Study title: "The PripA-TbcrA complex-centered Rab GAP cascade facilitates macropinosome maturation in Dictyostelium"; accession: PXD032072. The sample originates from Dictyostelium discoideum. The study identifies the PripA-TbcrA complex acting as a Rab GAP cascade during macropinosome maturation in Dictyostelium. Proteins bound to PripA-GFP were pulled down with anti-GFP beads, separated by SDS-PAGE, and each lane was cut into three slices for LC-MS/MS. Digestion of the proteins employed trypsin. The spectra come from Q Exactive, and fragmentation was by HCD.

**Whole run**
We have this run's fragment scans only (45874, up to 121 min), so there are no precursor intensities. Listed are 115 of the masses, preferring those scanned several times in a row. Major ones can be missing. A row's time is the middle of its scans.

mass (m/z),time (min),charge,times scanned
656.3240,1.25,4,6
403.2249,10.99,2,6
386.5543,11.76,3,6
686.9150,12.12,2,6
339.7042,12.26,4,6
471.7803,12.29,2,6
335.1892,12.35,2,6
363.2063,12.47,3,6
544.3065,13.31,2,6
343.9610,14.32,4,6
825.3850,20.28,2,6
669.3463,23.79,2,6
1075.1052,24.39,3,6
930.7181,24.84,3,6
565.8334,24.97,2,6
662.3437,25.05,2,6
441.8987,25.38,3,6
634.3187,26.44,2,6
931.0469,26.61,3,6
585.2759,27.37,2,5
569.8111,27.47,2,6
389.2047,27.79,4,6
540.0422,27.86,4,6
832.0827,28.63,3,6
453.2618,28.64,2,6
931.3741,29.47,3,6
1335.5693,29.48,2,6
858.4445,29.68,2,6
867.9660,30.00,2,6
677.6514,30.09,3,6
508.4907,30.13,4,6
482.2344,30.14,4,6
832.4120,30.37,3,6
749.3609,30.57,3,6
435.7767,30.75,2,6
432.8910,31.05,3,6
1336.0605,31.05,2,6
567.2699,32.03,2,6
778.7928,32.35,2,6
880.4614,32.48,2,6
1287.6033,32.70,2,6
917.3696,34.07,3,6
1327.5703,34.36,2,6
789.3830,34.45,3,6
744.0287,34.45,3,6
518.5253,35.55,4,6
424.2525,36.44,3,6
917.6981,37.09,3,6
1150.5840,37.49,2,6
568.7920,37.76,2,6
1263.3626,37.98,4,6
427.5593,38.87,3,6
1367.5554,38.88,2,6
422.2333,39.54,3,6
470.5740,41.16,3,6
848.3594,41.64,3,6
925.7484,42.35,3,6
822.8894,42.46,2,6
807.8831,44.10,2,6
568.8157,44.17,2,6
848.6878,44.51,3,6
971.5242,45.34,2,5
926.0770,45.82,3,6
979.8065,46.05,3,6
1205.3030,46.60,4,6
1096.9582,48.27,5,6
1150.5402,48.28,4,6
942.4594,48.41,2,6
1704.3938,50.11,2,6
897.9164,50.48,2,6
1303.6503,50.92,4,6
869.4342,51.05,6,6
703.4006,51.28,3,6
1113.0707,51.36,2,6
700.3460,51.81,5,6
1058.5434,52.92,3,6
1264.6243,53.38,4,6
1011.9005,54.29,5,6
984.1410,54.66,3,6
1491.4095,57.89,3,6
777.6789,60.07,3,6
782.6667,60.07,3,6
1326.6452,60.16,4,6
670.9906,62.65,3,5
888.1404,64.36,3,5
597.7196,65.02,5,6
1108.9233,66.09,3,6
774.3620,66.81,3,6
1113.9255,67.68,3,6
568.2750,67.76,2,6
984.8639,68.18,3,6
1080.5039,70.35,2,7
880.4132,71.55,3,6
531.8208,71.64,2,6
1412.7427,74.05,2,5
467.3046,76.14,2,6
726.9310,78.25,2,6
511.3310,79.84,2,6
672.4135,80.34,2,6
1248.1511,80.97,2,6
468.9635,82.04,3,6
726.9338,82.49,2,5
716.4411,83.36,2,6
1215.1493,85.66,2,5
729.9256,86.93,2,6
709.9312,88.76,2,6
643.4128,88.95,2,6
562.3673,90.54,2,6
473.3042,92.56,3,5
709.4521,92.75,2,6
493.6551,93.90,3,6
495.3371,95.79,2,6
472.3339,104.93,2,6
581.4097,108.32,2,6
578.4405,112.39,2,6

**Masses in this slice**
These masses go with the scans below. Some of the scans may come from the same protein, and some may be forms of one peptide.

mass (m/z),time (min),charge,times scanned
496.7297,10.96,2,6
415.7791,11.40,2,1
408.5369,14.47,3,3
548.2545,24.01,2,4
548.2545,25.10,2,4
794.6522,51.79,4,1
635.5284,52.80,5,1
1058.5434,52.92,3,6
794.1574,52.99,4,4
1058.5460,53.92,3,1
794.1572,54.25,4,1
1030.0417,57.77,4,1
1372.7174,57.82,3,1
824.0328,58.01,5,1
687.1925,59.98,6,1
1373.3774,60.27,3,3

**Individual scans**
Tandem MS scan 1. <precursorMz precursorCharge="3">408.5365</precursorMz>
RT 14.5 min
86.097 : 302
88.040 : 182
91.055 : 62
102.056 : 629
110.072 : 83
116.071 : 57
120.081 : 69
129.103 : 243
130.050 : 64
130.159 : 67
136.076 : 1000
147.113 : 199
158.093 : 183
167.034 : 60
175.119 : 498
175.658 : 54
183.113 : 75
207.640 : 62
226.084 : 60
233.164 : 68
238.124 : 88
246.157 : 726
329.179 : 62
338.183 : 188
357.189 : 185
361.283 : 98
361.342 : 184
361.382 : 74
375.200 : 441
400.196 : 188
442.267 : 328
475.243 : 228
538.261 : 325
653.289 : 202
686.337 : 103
Peak assignments:
* 86.097 = immonium L/I
* 88.040 = immonium D
* 102.056 = immonium E
* 136.076 = immonium Y
* 158.093 = y1-NH3+
* 175.119 = y1+
* 183.113 = b2-NH3+
* 246.157 = y2+
* 329.179 = b3+
* 357.189 = y3-H2O+
* 375.200 = y3+
* 442.267 = b4+
* 538.261 = y4+
* 653.289 = y5+
* 686.337 = b6+
ID: KAEIEDYEAR
Chance of being right: 99%
Other possibilities: none

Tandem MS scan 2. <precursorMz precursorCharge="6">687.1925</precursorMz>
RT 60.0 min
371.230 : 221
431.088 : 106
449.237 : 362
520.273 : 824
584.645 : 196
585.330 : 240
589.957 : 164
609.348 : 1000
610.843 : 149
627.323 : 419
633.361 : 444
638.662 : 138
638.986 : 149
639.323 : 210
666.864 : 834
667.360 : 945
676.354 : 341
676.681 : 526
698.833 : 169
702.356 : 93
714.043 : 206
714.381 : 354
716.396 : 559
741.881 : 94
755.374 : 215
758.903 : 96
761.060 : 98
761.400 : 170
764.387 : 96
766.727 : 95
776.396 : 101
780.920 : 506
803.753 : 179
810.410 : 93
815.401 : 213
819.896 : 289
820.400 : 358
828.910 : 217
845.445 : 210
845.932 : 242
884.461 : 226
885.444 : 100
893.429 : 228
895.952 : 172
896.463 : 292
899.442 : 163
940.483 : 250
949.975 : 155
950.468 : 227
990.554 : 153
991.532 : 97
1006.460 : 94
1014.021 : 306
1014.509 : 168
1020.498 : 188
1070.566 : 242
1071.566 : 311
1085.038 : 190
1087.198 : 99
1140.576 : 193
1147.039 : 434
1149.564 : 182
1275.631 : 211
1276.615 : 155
Peak assignments:
* 371.230 = b3+
* 449.237 = y4+
* 520.273 = y5+
* 609.348 = y11++
* 627.323 = b16+++
* 633.361 = y6+
* 666.864 = y12++
* 667.360 = y12++ iso1
* 676.354 = b17+++
* 714.043 = b18+++
* 714.381 = b18+++ iso1
* 716.396 = y13++
* 758.903 = b13++
* 780.920 = y14++
* 845.445 = y15++
* 895.952 = y16++
* 940.483 = b16++
* 1014.021 = b17++
* 1070.566 = b18++
ID: IKELESSRPVETFPHEFLWTEEVN[+0.9840]SRDLLIASQSK with an M+2 precursor
Chance of being right: 90%
Other possibilities: none

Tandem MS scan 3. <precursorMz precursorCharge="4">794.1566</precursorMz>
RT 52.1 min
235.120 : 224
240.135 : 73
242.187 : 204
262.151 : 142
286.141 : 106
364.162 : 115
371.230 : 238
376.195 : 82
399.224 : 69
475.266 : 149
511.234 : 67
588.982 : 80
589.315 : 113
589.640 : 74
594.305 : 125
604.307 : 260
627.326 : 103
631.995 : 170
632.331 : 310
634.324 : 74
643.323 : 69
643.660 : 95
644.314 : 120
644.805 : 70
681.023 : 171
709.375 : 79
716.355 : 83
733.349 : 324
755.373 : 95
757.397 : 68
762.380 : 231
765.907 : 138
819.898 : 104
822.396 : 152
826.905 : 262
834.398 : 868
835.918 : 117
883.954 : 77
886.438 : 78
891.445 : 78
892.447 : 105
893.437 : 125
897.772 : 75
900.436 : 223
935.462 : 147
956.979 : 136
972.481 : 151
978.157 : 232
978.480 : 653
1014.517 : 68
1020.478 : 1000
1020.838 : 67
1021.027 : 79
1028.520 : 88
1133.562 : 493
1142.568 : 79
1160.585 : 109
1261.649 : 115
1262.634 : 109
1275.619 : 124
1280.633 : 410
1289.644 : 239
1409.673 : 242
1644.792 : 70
Peak assignments:
* 235.120 = internal PH
* 242.187 = b2+
* 262.151 = y2+
* 364.162 = internal PHE
* 371.230 = b3+
* 376.195 = y3+
* 475.266 = y4+
* 511.234 = internal FPHE
* 588.982 = b15+++
* 589.315 = b15+++ iso1
* 604.307 = y5+
* 631.995 = b16+++
* 632.331 = b16+++ iso1
* 681.023 = b17+++
* 733.349 = y6+
* 757.397 = b13-NH3++
* 765.907 = b13++
* 822.396 = y13++
* 834.398 = y7+
* 1020.478 = y8+
* 1020.838 = y25+++
* 1021.027 = b17++
* 1133.562 = y9+
* 1280.633 = y10+
* 1409.673 = y11+
ID: IKELESSRPVE[+14.0157]TFPHEFLWTEEVNSR
Chance of being right: 35%
Other possibilities: IKELE[+14.0157]SSRPVETFPHEFLWTEEVNSR [35%]; IKELESSR[+14.0157]PVETFPHEFLWTEEVNSR [5%]

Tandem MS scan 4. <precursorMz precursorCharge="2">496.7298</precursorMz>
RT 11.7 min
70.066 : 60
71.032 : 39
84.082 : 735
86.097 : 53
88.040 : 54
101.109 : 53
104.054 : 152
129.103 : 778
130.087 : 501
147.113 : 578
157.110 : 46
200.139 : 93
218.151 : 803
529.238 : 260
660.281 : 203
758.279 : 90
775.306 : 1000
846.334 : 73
Peak assignments:
* 84.082 = immonium K-NH3
* 88.040 = immonium D
* 101.109 = immonium K
* 104.054 = immonium M
* 129.103 = y1-H2O+
* 130.087 = y1-NH3+
* 147.113 = y1+
* 200.139 = y2-H2O+
* 218.151 = y2+
* 529.238 = b4+
* 660.281 = b5+
* 758.279 = b6-NH3+
* 775.306 = b6+
ID: RNEEMDAK
Chance of being right: 99%
Other possibilities: none

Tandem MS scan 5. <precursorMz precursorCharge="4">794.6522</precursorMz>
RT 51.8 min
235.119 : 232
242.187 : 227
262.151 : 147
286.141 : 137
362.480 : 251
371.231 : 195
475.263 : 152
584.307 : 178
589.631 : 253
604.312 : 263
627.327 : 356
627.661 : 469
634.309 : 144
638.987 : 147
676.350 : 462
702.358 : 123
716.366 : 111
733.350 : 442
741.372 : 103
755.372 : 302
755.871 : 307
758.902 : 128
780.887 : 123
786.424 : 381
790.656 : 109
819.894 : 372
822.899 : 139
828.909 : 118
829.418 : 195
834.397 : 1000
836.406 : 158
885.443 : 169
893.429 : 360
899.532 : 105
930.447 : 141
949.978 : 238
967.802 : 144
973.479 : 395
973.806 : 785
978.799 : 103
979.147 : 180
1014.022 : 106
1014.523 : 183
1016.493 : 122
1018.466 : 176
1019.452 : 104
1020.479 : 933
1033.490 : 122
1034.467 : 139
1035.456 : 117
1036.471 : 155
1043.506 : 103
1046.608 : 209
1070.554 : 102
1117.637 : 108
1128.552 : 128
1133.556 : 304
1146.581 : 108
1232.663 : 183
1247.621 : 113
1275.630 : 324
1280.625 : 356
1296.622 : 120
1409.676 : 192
Peak assignments:
* 242.187 = b2+
* 262.151 = y2+
* 371.231 = b3+
* 475.263 = y4+
* 584.307 = b15+++
* 604.312 = y5+
* 627.327 = b16+++
* 627.661 = b16+++ iso1
* 676.350 = b17+++
* 733.350 = y6+
* 758.902 = b13++
* 834.397 = y7+
* 978.799 = y24+++
* 1014.022 = b17++
* 1014.523 = b17++ iso1
* 1018.466 = y8-H2O+
* 1019.452 = y8-NH3+
* 1036.471 = y8+
* 1070.554 = b18++
* 1296.622 = y10+
ID: IKELESSRPVETFPHEFLW[+15.9949]TEEVNSR
Chance of being right: 35%
Other possibilities: none

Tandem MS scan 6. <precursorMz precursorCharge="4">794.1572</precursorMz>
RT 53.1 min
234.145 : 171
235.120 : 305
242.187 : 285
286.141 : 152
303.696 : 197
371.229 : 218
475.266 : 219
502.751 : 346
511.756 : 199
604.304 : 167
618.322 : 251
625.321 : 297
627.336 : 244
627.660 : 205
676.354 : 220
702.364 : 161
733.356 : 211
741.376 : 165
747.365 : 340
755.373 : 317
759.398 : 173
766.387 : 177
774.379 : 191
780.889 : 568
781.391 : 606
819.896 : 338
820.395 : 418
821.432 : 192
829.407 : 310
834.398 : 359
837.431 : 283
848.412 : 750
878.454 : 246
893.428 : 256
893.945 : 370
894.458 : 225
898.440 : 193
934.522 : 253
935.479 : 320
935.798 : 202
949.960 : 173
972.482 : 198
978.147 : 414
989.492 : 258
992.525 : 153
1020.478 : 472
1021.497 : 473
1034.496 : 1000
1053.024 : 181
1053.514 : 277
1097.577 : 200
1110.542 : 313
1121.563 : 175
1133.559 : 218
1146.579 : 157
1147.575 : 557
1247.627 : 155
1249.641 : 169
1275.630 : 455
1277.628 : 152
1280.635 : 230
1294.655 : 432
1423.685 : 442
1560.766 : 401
Peak assignments:
* 234.145 = b4-NH3++
* 235.120 = internal PH
* 242.187 = b2+
* 371.229 = b3+
* 475.266 = y4+
* 618.322 = y5+
* 627.336 = b16+++
* 676.354 = b17+++
* 747.365 = y6+
* 780.889 = y12++
* 781.391 = y12++ iso1
* 820.395 = y13-H2O++
* 829.407 = y13++
* 848.412 = y7+
* 893.945 = y14-H2O++
* 978.147 = y24+++
* 1034.496 = y8+
* 1147.575 = y9+
* 1277.628 = y10-NH3+
* 1294.655 = y10+
* 1423.685 = y11+
* 1560.766 = y12+
ID: IKELESSRPVETFPHEFLWTEE[+14.0157]VNSR
Chance of being right: 20%
Other possibilities: IKELESSRPVETFPHEFLWTE[+14.0157]EVNSR [15%]

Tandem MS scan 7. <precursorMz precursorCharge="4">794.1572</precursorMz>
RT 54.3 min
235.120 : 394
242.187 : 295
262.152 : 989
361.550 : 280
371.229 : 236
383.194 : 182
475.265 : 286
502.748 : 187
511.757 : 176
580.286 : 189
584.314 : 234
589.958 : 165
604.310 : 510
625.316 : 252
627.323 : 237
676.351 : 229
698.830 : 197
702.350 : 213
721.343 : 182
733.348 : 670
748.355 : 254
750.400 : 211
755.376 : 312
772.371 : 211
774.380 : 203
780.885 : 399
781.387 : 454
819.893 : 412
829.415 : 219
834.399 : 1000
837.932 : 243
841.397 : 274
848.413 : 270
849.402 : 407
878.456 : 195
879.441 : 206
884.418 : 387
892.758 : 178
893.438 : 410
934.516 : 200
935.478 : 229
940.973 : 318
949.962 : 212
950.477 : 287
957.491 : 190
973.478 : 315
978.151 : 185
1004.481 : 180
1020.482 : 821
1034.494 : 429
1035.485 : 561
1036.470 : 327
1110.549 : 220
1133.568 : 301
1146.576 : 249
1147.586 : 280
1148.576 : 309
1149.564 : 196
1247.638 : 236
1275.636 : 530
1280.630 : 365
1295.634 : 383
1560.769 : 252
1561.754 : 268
Peak assignments:
* 242.187 = b2+
* 262.152 = y2+
* 371.229 = b3+
* 475.265 = y4+
* 584.314 = b15+++
* 604.310 = y5+
* 733.348 = y6+
* 750.400 = b13-NH3++
* 772.371 = y12-NH3++
* 780.885 = y12++
* 781.387 = y12++ iso1
* 829.415 = y13++
* 834.399 = y7+
* 978.151 = y24+++
* 1020.482 = y8+
* 1133.568 = y9+
* 1280.630 = y10+
* 1560.769 = y12+
ID: IKELESSRPVETFPHE[+14.0157]FLWTEEVNSR
Chance of being right: 35%
Other possibilities: none

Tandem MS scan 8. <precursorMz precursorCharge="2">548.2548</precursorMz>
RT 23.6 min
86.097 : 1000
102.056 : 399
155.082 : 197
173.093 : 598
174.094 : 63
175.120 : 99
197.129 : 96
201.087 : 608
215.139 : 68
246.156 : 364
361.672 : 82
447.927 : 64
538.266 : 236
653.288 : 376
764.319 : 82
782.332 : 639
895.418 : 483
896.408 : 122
Relative to scan 1, this peptide measures about 128.09 Da lighter. Shared peaks include scan 1's y1+, y2+, y4+ and y5+. Shifted by that mass: scan 1's b3+ to 201.087 (b2+ here).
Peak assignments:
* 86.097 = immonium L/I
* 102.056 = immonium E
* 173.093 = a2+
* 174.094 = a2+ iso1
* 175.120 = y1+
* 201.087 = b2+
* 246.156 = y2+
* 538.266 = y4+
* 653.288 = y5+
* 764.319 = y6-H2O+
* 782.332 = y6+
* 895.418 = y7+
ID: AEIEDYEAR
Chance of being right: 99%
Other possibilities: none

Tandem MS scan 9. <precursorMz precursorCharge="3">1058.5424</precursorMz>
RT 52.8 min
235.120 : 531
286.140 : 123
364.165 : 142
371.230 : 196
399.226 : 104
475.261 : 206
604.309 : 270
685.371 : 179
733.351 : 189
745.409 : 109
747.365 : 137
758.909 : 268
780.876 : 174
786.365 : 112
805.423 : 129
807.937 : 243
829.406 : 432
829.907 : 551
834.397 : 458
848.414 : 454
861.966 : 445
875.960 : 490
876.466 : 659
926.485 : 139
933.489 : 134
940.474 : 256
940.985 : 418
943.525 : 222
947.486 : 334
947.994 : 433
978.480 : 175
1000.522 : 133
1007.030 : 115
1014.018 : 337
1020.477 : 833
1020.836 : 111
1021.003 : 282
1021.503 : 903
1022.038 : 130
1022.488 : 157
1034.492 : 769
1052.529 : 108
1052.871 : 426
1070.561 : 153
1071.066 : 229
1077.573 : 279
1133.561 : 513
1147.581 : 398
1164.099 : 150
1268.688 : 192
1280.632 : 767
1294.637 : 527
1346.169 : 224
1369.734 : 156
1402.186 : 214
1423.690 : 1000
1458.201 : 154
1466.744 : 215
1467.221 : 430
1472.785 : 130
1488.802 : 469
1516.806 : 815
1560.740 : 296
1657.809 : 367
Peak assignments:
* 235.120 = internal PH
* 364.165 = internal PHE
* 371.230 = b3+
* 475.261 = y4+
* 604.309 = y5+
* 685.371 = b12++
* 747.365 = y6+
* 758.909 = b13++
* 780.876 = y12++
* 829.406 = y13++
* 829.907 = y13++ iso1
* 848.414 = y7+
* 875.960 = b15++
* 876.466 = b15++ iso1
* 926.485 = b8-NH3+
* 940.474 = b16++
* 943.525 = b8+
* 1014.018 = b17++
* 1020.836 = y25+++
* 1034.492 = y8+
* 1052.529 = p-H2O+++
* 1052.871 = p-NH3+++
* 1070.561 = b18++
* 1071.066 = b18++ iso1
* 1147.581 = y9+
* 1268.688 = b11+
* 1294.637 = y10+
* 1369.734 = b12+
* 1402.186 = y23++
* 1423.690 = y11+
* 1458.201 = y24-NH3++
* 1488.802 = a13+
* 1516.806 = b13+
* 1560.740 = y12+
* 1657.809 = y13+
ID: IKELESSRPVETFPHEFLWTE[+14.0157]EVNSR
Chance of being right: 70%
Other possibilities: IKELESSRPVETFPHE[+14.0157]FLWTEEVNSR [10%]; IKELESSRPVETFPHEFLWTEE[+14.0157]VNSR [5%]

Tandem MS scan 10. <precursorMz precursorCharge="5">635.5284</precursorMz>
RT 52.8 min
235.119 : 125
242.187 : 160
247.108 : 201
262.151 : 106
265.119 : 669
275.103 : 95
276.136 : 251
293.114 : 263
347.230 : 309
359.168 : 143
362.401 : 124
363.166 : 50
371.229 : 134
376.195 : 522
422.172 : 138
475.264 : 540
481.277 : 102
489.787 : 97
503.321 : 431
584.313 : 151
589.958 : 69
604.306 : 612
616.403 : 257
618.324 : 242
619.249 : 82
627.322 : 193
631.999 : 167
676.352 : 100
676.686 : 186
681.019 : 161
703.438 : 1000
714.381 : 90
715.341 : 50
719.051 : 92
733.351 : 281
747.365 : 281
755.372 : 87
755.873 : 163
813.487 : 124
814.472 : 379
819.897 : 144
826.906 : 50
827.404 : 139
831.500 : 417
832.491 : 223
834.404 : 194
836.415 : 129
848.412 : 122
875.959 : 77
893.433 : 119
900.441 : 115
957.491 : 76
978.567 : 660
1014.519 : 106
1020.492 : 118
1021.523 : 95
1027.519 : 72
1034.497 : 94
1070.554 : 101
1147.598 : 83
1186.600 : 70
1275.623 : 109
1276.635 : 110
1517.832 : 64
Peak assignments:
* 242.187 = b2+
* 262.151 = y2+
* 359.168 = y3-NH3+
* 371.229 = b3+
* 376.195 = y3+
* 475.264 = y4+
* 584.313 = b15+++
* 604.306 = y5+
* 627.322 = b16+++
* 676.352 = b17+++
* 676.686 = b17+++ iso1
* 747.365 = y6+
* 848.412 = y7+
* 875.959 = b15++
* 900.441 = b22+++
* 1034.497 = y8+
* 1070.554 = b18++
* 1276.635 = y10-H2O+
ID: IKELESSRPVETFPHEFLWTE[+14.0157]EVNSR
Chance of being right: 25%
Other possibilities: IKELESSRPVETFPHEFLWTEE[+14.0157]VNSR [10%]

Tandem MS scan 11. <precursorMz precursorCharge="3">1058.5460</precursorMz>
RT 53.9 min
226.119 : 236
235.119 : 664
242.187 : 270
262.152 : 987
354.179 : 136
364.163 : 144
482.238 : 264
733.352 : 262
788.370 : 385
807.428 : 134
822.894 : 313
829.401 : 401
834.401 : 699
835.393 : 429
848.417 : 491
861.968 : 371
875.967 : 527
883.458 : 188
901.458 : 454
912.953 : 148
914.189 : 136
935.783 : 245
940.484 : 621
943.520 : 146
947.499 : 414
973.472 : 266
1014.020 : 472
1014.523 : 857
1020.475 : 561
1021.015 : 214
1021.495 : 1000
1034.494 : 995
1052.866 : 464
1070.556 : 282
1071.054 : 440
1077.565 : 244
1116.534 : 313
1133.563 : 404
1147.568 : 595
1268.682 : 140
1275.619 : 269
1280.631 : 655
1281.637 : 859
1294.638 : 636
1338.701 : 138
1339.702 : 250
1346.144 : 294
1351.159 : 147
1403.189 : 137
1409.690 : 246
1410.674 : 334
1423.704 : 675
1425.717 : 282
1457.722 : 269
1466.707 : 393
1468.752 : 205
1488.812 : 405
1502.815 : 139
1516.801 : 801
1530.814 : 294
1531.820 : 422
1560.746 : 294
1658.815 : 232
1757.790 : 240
Peak assignments:
* 242.187 = b2+
* 262.152 = y2+
* 733.352 = y6+
* 807.428 = b14++
* 829.401 = y13++
* 834.401 = y7+
* 875.967 = b15++
* 943.520 = b8+
* 947.499 = b16++
* 1020.475 = y8+
* 1021.015 = b17++
* 1052.866 = p-NH3+++
* 1077.565 = b18++
* 1116.534 = y9-NH3+
* 1133.563 = y9+
* 1268.682 = b11+
* 1280.631 = y10+
* 1281.637 = y10+ iso1
* 1423.704 = y11+
* 1457.722 = y24-H2O++
* 1466.707 = y24++
* 1488.812 = a13+
* 1516.801 = b13+
* 1560.746 = y12+
ID: IKELESSRPVETFPHE[+14.0157]FLWTEEVNSR
Chance of being right: 30%
Other possibilities: none

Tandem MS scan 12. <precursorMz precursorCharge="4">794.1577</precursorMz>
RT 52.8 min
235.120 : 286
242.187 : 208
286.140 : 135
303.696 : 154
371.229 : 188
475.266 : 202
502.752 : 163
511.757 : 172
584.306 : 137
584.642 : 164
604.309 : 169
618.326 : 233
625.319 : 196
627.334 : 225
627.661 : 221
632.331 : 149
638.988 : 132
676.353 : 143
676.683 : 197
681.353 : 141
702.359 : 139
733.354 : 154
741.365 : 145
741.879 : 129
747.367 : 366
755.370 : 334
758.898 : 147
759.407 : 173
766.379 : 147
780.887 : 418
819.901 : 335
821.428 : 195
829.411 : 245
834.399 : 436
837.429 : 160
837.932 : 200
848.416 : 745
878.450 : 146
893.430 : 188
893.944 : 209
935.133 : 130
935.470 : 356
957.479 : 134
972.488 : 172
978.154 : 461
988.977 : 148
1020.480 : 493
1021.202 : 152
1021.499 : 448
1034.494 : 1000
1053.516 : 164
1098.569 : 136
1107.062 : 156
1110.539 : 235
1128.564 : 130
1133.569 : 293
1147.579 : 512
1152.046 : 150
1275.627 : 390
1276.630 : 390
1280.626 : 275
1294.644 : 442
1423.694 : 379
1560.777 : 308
Peak assignments:
* 235.120 = internal PH
* 242.187 = b2+
* 371.229 = b3+
* 475.266 = y4+
* 584.306 = b15+++
* 584.642 = b15+++ iso1
* 604.309 = y5+
* 627.334 = b16+++
* 676.353 = b17+++
* 676.683 = b17+++ iso1
* 747.367 = y6+
* 758.898 = b13++
* 780.887 = y12++
* 829.411 = y13++
* 848.416 = y7+
* 893.944 = y14-H2O++
* 935.133 = y23+++
* 935.470 = y23+++ iso1
* 978.154 = y24+++
* 1034.494 = y8+
* 1107.062 = y18-H2O++
* 1147.579 = y9+
* 1276.630 = y10-H2O+
* 1294.644 = y10+
* 1423.694 = y11+
* 1560.777 = y12+
ID: IKELESSRPVETFPHEFLWTE[+14.0157]EVNSR
Chance of being right: 20%
Other possibilities: IKELESSRPVETFPHEFLWTEE[+14.0157]VNSR [15%]

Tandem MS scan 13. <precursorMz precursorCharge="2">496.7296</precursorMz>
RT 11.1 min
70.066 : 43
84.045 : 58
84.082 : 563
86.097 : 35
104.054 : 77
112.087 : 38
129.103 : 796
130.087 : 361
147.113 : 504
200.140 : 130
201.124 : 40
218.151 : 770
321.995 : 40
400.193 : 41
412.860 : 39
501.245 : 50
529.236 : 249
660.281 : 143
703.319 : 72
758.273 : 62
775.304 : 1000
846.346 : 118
Same precursor as scan 4. Shared peaks include scan 4's b4+, b5+, b6+, y1+ and y2+.
Peak assignments:
* 84.045 = immonium E-H2O
* 84.082 = immonium K-NH3
* 104.054 = immonium M
* 112.087 = immonium R-NH3
* 129.103 = y1-H2O+
* 130.087 = y1-NH3+
* 147.113 = y1+
* 200.140 = y2-H2O+
* 201.124 = y2-NH3+
* 218.151 = y2+
* 400.193 = b3+
* 501.245 = a4+
* 529.236 = b4+
* 660.281 = b5+
* 758.273 = b6-NH3+
* 775.304 = b6+
* 846.346 = b7+
ID: RNEEMDAK
Chance of being right: 99%
Other possibilities: none

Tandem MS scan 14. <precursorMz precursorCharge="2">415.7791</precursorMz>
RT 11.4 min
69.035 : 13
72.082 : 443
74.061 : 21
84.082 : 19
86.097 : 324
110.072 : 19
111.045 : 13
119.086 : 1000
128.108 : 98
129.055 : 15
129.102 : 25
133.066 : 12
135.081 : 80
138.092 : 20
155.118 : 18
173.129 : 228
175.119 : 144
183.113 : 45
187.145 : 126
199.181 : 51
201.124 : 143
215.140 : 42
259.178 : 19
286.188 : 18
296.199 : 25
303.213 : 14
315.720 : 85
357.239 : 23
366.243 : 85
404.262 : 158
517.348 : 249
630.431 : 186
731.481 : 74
Peak assignments:
* 72.082 = immonium V
* 74.061 = immonium T
* 84.082 = immonium K-NH3
* 86.097 = immonium L/I
* 173.129 = a2+
* 175.119 = y1+
* 183.113 = b2-H2O+
* 187.145 = internal TI-CO
* 201.124 = b2+
* 215.140 = internal TI
* 259.178 = y4++
* 286.188 = y2-NH3+
* 296.199 = b3-H2O+
* 303.213 = y2+
* 315.720 = y5++
* 357.239 = y6-H2O++
* 366.243 = y6++
* 404.262 = y3+
* 517.348 = y4+
* 630.431 = y5+
* 731.481 = y6+
ID: VTIITKR
Chance of being right: 99%
Other possibilities: none

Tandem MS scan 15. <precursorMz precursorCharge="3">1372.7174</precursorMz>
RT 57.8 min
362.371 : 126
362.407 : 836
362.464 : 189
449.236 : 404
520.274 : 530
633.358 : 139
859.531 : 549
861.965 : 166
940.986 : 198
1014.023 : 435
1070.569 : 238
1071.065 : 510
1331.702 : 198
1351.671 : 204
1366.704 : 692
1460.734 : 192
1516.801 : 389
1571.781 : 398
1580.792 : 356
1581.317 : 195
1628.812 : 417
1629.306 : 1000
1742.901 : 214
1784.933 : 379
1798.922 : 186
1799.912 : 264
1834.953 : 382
Peak assignments:
* 449.236 = y4+
* 520.274 = y5+
* 633.358 = y6+
* 859.531 = y8+
* 1014.023 = b17++
* 1070.569 = b18++
* 1071.065 = b18++ iso1
* 1331.702 = y12+
* 1366.704 = p-NH3+++
* 1516.801 = b13+
* 1628.812 = b27++
* 1629.306 = b27++ iso1
* 1742.901 = y30-H2O++
ID: IKELESSRPVETFPHEFLWTEEVNSRDLLIASQSK with an M+1 precursor
Chance of being right: 50%
Other possibilities: IKELESSRPVETFPHEFLWTEEVN[+0.9840]SRDLLIASQSK [5%]

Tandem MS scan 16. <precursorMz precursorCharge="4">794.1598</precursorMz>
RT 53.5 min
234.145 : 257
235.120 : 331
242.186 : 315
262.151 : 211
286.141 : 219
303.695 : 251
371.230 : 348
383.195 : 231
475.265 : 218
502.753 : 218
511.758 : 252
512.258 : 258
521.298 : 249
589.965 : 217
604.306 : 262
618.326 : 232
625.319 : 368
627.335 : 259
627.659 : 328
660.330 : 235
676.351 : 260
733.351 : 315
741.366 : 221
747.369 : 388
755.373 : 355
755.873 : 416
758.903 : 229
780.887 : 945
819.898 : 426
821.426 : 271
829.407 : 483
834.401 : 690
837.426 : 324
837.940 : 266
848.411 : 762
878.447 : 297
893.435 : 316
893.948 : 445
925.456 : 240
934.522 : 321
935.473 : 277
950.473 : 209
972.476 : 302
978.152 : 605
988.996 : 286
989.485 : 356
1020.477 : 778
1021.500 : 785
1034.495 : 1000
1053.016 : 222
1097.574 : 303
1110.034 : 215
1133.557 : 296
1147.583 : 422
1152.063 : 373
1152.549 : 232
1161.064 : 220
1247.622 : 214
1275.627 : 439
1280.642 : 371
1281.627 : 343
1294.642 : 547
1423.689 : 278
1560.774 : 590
Peak assignments:
* 234.145 = b4-NH3++
* 242.186 = b2+
* 262.151 = y2+
* 371.230 = b3+
* 475.265 = y4+
* 618.326 = y5+
* 627.335 = b16+++
* 676.351 = b17+++
* 747.369 = y6+
* 758.903 = b13++
* 780.887 = y12++
* 829.407 = y13++
* 848.411 = y7+
* 893.948 = y14-H2O++
* 978.152 = y24+++
* 1034.495 = y8+
* 1147.583 = y9+
* 1294.642 = y10+
* 1423.689 = y11+
* 1560.774 = y12+
ID: IKELESSRPVETFPHEFLWTEE[+14.0157]VNSR
Chance of being right: 40%
Other possibilities: IKELESSRPVETFPHEFLWTE[+14.0157]EVNSR [40%]; IKELESSRPVETFPHE[+14.0157]FLWTEEVNSR [5%]

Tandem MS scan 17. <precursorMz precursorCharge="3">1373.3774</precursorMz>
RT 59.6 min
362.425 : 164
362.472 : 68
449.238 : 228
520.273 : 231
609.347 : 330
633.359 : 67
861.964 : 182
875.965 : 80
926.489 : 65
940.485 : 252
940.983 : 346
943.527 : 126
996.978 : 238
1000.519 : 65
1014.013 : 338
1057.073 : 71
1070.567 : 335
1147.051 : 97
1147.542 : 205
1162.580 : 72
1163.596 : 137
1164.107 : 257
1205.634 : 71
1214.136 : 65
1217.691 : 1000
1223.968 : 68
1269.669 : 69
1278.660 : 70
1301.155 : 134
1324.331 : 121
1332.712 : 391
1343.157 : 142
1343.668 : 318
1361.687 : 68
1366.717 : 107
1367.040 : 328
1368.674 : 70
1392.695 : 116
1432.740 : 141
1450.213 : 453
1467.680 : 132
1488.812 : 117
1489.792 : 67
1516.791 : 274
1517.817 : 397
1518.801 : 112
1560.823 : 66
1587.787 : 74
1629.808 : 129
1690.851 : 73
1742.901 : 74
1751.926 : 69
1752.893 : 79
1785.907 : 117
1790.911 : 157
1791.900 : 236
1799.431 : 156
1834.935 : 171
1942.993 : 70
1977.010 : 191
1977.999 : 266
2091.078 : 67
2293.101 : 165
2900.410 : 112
Peak assignments:
* 449.238 = y4+
* 520.273 = y5+
* 609.347 = y11++
* 633.359 = y6+
* 875.965 = b15++
* 926.489 = b8-NH3+
* 940.485 = b16++
* 940.983 = b16++ iso1
* 943.527 = b8+
* 1014.013 = b17++
* 1070.567 = b18++
* 1163.596 = b19++
* 1164.107 = b19++ iso1
* 1214.136 = b20++
* 1217.691 = y11+
* 1278.660 = b21++
* 1332.712 = y12+
* 1343.157 = b22++
* 1343.668 = b22++ iso1
* 1366.717 = p-H2O+++
* 1367.040 = p-NH3+++
* 1392.695 = b23++
* 1450.213 = b24++
* 1488.812 = a13+
* 1516.791 = b13+
* 1560.823 = y14+
* 1790.911 = y16+
* 1791.900 = y16+ iso1
* 1977.010 = y17+
* 1977.999 = y17+ iso1
ID: IKELESSRPVETFPHEFLWTEEVN[+0.9840]SRDLLIASQSK with an M+2 precursor
Chance of being right: 90%
Other possibilities: none

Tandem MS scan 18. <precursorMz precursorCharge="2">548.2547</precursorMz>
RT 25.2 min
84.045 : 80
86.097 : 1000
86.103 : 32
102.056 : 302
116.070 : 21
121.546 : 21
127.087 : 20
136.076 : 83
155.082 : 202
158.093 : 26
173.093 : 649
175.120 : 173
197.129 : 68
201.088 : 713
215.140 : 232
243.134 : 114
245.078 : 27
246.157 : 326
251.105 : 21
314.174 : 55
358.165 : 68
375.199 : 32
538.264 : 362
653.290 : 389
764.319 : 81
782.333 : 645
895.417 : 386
The same precursor as scan 8, but 2 min later. Recurring here: scan 8's b2+, y1+, y2+, y4+, y5+, y6+ and y7+.
Peak assignments:
* 84.045 = immonium E-H2O
* 86.097 = immonium L/I
* 102.056 = immonium E
* 136.076 = immonium Y
* 158.093 = y1-NH3+
* 173.093 = a2+
* 175.120 = y1+
* 201.088 = b2+
* 215.140 = internal EI-CO
* 243.134 = internal EI
* 245.078 = internal ED
* 246.157 = y2+
* 314.174 = b3+
* 358.165 = internal IED
* 375.199 = y3+
* 538.264 = y4+
* 653.290 = y5+
* 764.319 = y6-H2O+
* 782.333 = y6+
* 895.417 = y7+
ID: AEIEDYEAR
Chance of being right: 99%
Other possibilities: none

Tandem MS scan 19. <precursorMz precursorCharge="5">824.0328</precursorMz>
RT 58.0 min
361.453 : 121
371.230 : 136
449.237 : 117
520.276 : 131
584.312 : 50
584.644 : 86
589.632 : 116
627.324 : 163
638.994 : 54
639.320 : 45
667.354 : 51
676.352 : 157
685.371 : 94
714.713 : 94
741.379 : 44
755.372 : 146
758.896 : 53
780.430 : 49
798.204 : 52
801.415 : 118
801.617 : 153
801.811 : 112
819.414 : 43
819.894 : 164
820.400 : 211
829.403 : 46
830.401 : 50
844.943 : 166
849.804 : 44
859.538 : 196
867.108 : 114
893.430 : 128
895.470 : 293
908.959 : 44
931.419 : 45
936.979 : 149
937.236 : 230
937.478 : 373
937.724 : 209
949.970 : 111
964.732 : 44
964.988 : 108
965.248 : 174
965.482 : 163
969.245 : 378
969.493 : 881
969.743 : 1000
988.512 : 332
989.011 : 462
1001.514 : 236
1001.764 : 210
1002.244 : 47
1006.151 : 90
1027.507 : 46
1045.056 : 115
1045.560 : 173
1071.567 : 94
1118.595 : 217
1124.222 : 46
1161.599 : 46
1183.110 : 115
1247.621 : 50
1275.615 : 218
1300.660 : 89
Peak assignments:
* 371.230 = b3+
* 449.237 = y4+
* 520.276 = y5+
* 584.312 = b15+++
* 584.644 = b15+++ iso1
* 627.324 = b16+++
* 676.352 = b17+++
* 685.371 = b12++
* 758.896 = b13++
* 780.430 = y14++
* 844.943 = y15++
* 859.538 = y8+
* 867.108 = y22+++
* 895.470 = y16++
* 988.512 = y17++
* 989.011 = y17++ iso1
* 1045.056 = y18++
* 1045.560 = y18++ iso1
* 1118.595 = y19++
* 1161.599 = b29+++
* 1183.110 = y20++
ID: IKELESSRPVETFPHEFLWTEEVNSRDLLIASQSK with an M+1 precursor
Chance of being right: 90%
Other possibilities: none

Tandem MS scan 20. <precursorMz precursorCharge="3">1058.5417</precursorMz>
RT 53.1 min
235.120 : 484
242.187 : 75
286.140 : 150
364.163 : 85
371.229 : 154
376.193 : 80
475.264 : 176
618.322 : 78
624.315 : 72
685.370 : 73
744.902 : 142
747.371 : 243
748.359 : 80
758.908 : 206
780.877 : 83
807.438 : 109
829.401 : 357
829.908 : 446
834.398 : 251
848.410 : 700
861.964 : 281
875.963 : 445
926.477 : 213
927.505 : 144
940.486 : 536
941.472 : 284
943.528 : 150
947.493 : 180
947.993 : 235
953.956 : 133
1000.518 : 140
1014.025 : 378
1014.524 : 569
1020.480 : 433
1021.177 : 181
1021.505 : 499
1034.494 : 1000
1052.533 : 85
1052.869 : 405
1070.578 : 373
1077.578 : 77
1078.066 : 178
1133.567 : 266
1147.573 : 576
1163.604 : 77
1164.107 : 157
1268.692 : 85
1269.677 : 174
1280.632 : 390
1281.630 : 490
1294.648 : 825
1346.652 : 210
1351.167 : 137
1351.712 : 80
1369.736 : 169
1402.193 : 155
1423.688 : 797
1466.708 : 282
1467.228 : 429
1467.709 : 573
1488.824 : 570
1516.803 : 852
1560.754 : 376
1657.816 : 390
Peak assignments:
* 235.120 = internal PH
* 242.187 = b2+
* 364.163 = internal PHE
* 371.229 = b3+
* 376.193 = y3+
* 475.264 = y4+
* 618.322 = y5+
* 624.315 = internal PHEFL
* 685.370 = b12++
* 747.371 = y6+
* 758.908 = b13++
* 780.877 = y12++
* 807.438 = b14++
* 829.401 = y13++
* 829.908 = y13++ iso1
* 848.410 = y7+
* 875.963 = b15++
* 940.486 = b16++
* 943.528 = b8+
* 1014.025 = b17++
* 1014.524 = b17++ iso1
* 1034.494 = y8+
* 1052.533 = p-H2O+++
* 1052.869 = p-NH3+++
* 1070.578 = b18++
* 1147.573 = y9+
* 1163.604 = b19++
* 1164.107 = b19++ iso1
* 1268.692 = b11+
* 1294.648 = y10+
* 1351.712 = b12-H2O+
* 1369.736 = b12+
* 1402.193 = y23++
* 1423.688 = y11+
* 1466.708 = y24++
* 1516.803 = b13+
* 1560.754 = y12+
* 1657.816 = y13+
ID: IKELESSRPVETFPHEFLWTEE[+14.0157]VNSR
Chance of being right: 80%
Other possibilities: IKELESSRPVETFPHEFLWTE[+14.0157]EVNSR [5%]

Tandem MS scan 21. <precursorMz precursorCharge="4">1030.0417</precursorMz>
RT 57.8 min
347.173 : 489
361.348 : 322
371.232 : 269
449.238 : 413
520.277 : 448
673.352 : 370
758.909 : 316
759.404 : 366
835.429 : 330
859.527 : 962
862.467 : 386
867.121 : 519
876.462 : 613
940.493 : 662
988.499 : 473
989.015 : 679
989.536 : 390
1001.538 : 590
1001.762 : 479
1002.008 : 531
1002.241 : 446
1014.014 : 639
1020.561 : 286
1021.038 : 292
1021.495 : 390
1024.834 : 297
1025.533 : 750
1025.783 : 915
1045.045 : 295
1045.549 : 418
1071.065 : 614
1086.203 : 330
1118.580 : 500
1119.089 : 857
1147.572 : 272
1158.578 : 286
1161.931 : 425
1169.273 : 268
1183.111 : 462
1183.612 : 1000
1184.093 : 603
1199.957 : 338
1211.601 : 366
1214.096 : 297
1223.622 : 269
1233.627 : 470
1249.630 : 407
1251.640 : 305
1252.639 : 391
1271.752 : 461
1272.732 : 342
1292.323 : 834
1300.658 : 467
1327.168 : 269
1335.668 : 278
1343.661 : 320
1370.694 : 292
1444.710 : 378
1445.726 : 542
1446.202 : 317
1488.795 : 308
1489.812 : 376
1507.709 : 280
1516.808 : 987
Peak assignments:
* 371.232 = b3+
* 449.238 = y4+
* 520.277 = y5+
* 758.909 = b13++
* 759.404 = b13++ iso1
* 859.527 = y8+
* 867.121 = y22+++
* 940.493 = b16++
* 988.499 = y17++
* 1014.014 = b17++
* 1045.045 = y18++
* 1045.549 = y18++ iso1
* 1086.203 = b27+++
* 1118.580 = y19++
* 1119.089 = y19++ iso1
* 1183.111 = y20++
* 1183.612 = y20++ iso1
* 1251.640 = y21++
* 1516.808 = b13+
ID: IKELESSRPVETFPHEFLWTEEVNSRDLLIASQSK with an M+2 precursor
Chance of being right: 85%
Other possibilities: none

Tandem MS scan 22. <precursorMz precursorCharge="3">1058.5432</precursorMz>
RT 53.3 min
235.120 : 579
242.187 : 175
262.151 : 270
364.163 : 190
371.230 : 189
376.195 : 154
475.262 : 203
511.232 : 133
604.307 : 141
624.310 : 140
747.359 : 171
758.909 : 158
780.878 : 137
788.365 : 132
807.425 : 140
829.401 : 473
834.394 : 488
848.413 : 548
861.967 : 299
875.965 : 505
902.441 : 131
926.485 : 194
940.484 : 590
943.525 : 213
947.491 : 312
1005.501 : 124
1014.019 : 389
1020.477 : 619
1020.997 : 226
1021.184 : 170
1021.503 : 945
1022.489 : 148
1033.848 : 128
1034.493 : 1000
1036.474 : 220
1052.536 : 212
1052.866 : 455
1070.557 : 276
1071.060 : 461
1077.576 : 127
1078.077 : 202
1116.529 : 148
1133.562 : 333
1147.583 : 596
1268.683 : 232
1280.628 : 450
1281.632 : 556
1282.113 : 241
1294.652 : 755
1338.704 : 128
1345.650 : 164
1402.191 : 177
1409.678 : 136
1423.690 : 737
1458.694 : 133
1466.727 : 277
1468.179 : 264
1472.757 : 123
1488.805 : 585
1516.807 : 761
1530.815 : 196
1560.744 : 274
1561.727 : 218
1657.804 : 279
Peak assignments:
* 235.120 = internal PH
* 242.187 = b2+
* 262.151 = y2+
* 364.163 = internal PHE
* 371.230 = b3+
* 376.195 = y3+
* 475.262 = y4+
* 511.232 = internal FPHE
* 604.307 = y5+
* 747.359 = y6+
* 758.909 = b13++
* 780.878 = y12++
* 807.425 = b14++
* 829.401 = y13++
* 848.413 = y7+
* 875.965 = b15++
* 940.484 = b16++
* 943.525 = b8+
* 1005.501 = b17-NH3++
* 1014.019 = b17++
* 1034.493 = y8+
* 1052.536 = p-H2O+++
* 1052.866 = p-NH3+++
* 1070.557 = b18++
* 1071.060 = b18++ iso1
* 1147.583 = y9+
* 1268.683 = b11+
* 1294.652 = y10+
* 1345.650 = y22++
* 1402.191 = y23++
* 1423.690 = y11+
* 1466.727 = y24++
* 1488.805 = a13+
* 1516.807 = b13+
* 1560.744 = y12+
* 1657.804 = y13+
ID: IKELESSRPVETFPHEFLWTE[+14.0157]EVNSR
Chance of being right: 85%
Other possibilities: none

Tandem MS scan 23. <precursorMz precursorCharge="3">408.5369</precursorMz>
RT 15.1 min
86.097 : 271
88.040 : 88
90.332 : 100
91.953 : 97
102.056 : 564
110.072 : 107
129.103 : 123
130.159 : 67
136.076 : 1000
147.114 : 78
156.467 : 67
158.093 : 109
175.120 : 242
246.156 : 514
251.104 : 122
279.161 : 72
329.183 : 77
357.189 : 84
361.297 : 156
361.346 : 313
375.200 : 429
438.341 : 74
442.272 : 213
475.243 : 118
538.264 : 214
The same precursor as scan 1. Shared peaks include that scan's b3+, b4+, y1+, y2+, y3+ and y4+.
Peak assignments:
* 86.097 = immonium L/I
* 88.040 = immonium D
* 102.056 = immonium E
* 136.076 = immonium Y
* 158.093 = y1-NH3+
* 175.120 = y1+
* 246.156 = y2+
* 329.183 = b3+
* 357.189 = y3-H2O+
* 375.200 = y3+
* 442.272 = b4+
* 538.264 = y4+
ID: KAEIEDYEAR
Chance of being right: 99%
Other possibilities: none

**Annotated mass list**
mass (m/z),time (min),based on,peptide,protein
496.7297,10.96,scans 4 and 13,RNEEMDAK,DDB_G0275795
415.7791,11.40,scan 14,VTIITKR,DDB_G0275795
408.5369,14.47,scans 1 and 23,KAEIEDYEAR,DDB_G0275795
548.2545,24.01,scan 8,AEIEDYEAR,DDB_G0275795
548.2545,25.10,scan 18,AEIEDYEAR,DDB_G0275795
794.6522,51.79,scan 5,IKELESSRPVETFPHEFLW[+15.9949]TEEVNSR (only a guess),"DDB_G0275795, if the peptide is right"
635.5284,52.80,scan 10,IKELESSRPVETFPHEFLWTE[+14.0157]EVNSR (only a guess),"DDB_G0275795, if the peptide is right"
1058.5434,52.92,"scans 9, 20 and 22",IKELESSRPVETFPHEFLWTE[+14.0157]EVNSR,DDB_G0275795
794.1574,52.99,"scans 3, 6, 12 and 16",IKELESSRPVETFPHEFLWTEE[+14.0157]VNSR (site uncertain),DDB_G0275795
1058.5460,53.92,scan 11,IKELESSRPVETFPHE[+14.0157]FLWTEEVNSR (only a guess),"DDB_G0275795, if the peptide is right"
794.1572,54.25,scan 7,IKELESSRPVETFPHE[+14.0157]FLWTEEVNSR (only a guess),"DDB_G0275795, if the peptide is right"
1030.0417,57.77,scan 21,IKELESSRPVETFPHEFLWTEEVNSRDLLIASQSK with an M+2 precursor,DDB_G0275795
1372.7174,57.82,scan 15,IKELESSRPVETFPHEFLWTEEVNSRDLLIASQSK with an M+1 precursor (uncertain),"DDB_G0275795, if the peptide is right"
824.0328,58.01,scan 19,IKELESSRPVETFPHEFLWTEEVNSRDLLIASQSK with an M+1 precursor,DDB_G0275795
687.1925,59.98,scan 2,IKELESSRPVETFPHEFLWTEEVN[+0.9840]SRDLLIASQSK with an M+2 precursor,DDB_G0275795
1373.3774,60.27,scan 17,IKELESSRPVETFPHEFLWTEEVN[+0.9840]SRDLLIASQSK with an M+2 precursor,DDB_G0275795

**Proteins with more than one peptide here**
- Scans 1, 2, 4, 8, 9, 13, 14, 16, 17, 18, 19, 20, 21, 22 and 23: 6 peptides of PH domain-containing protein DDB_G0275795 (DDB_G0275795, Q1ZXL0). These scans cover residues 544-602 of its 808 residues. Scans 3, 5, 6, 7, 10, 11, 12 and 15 may belong here too.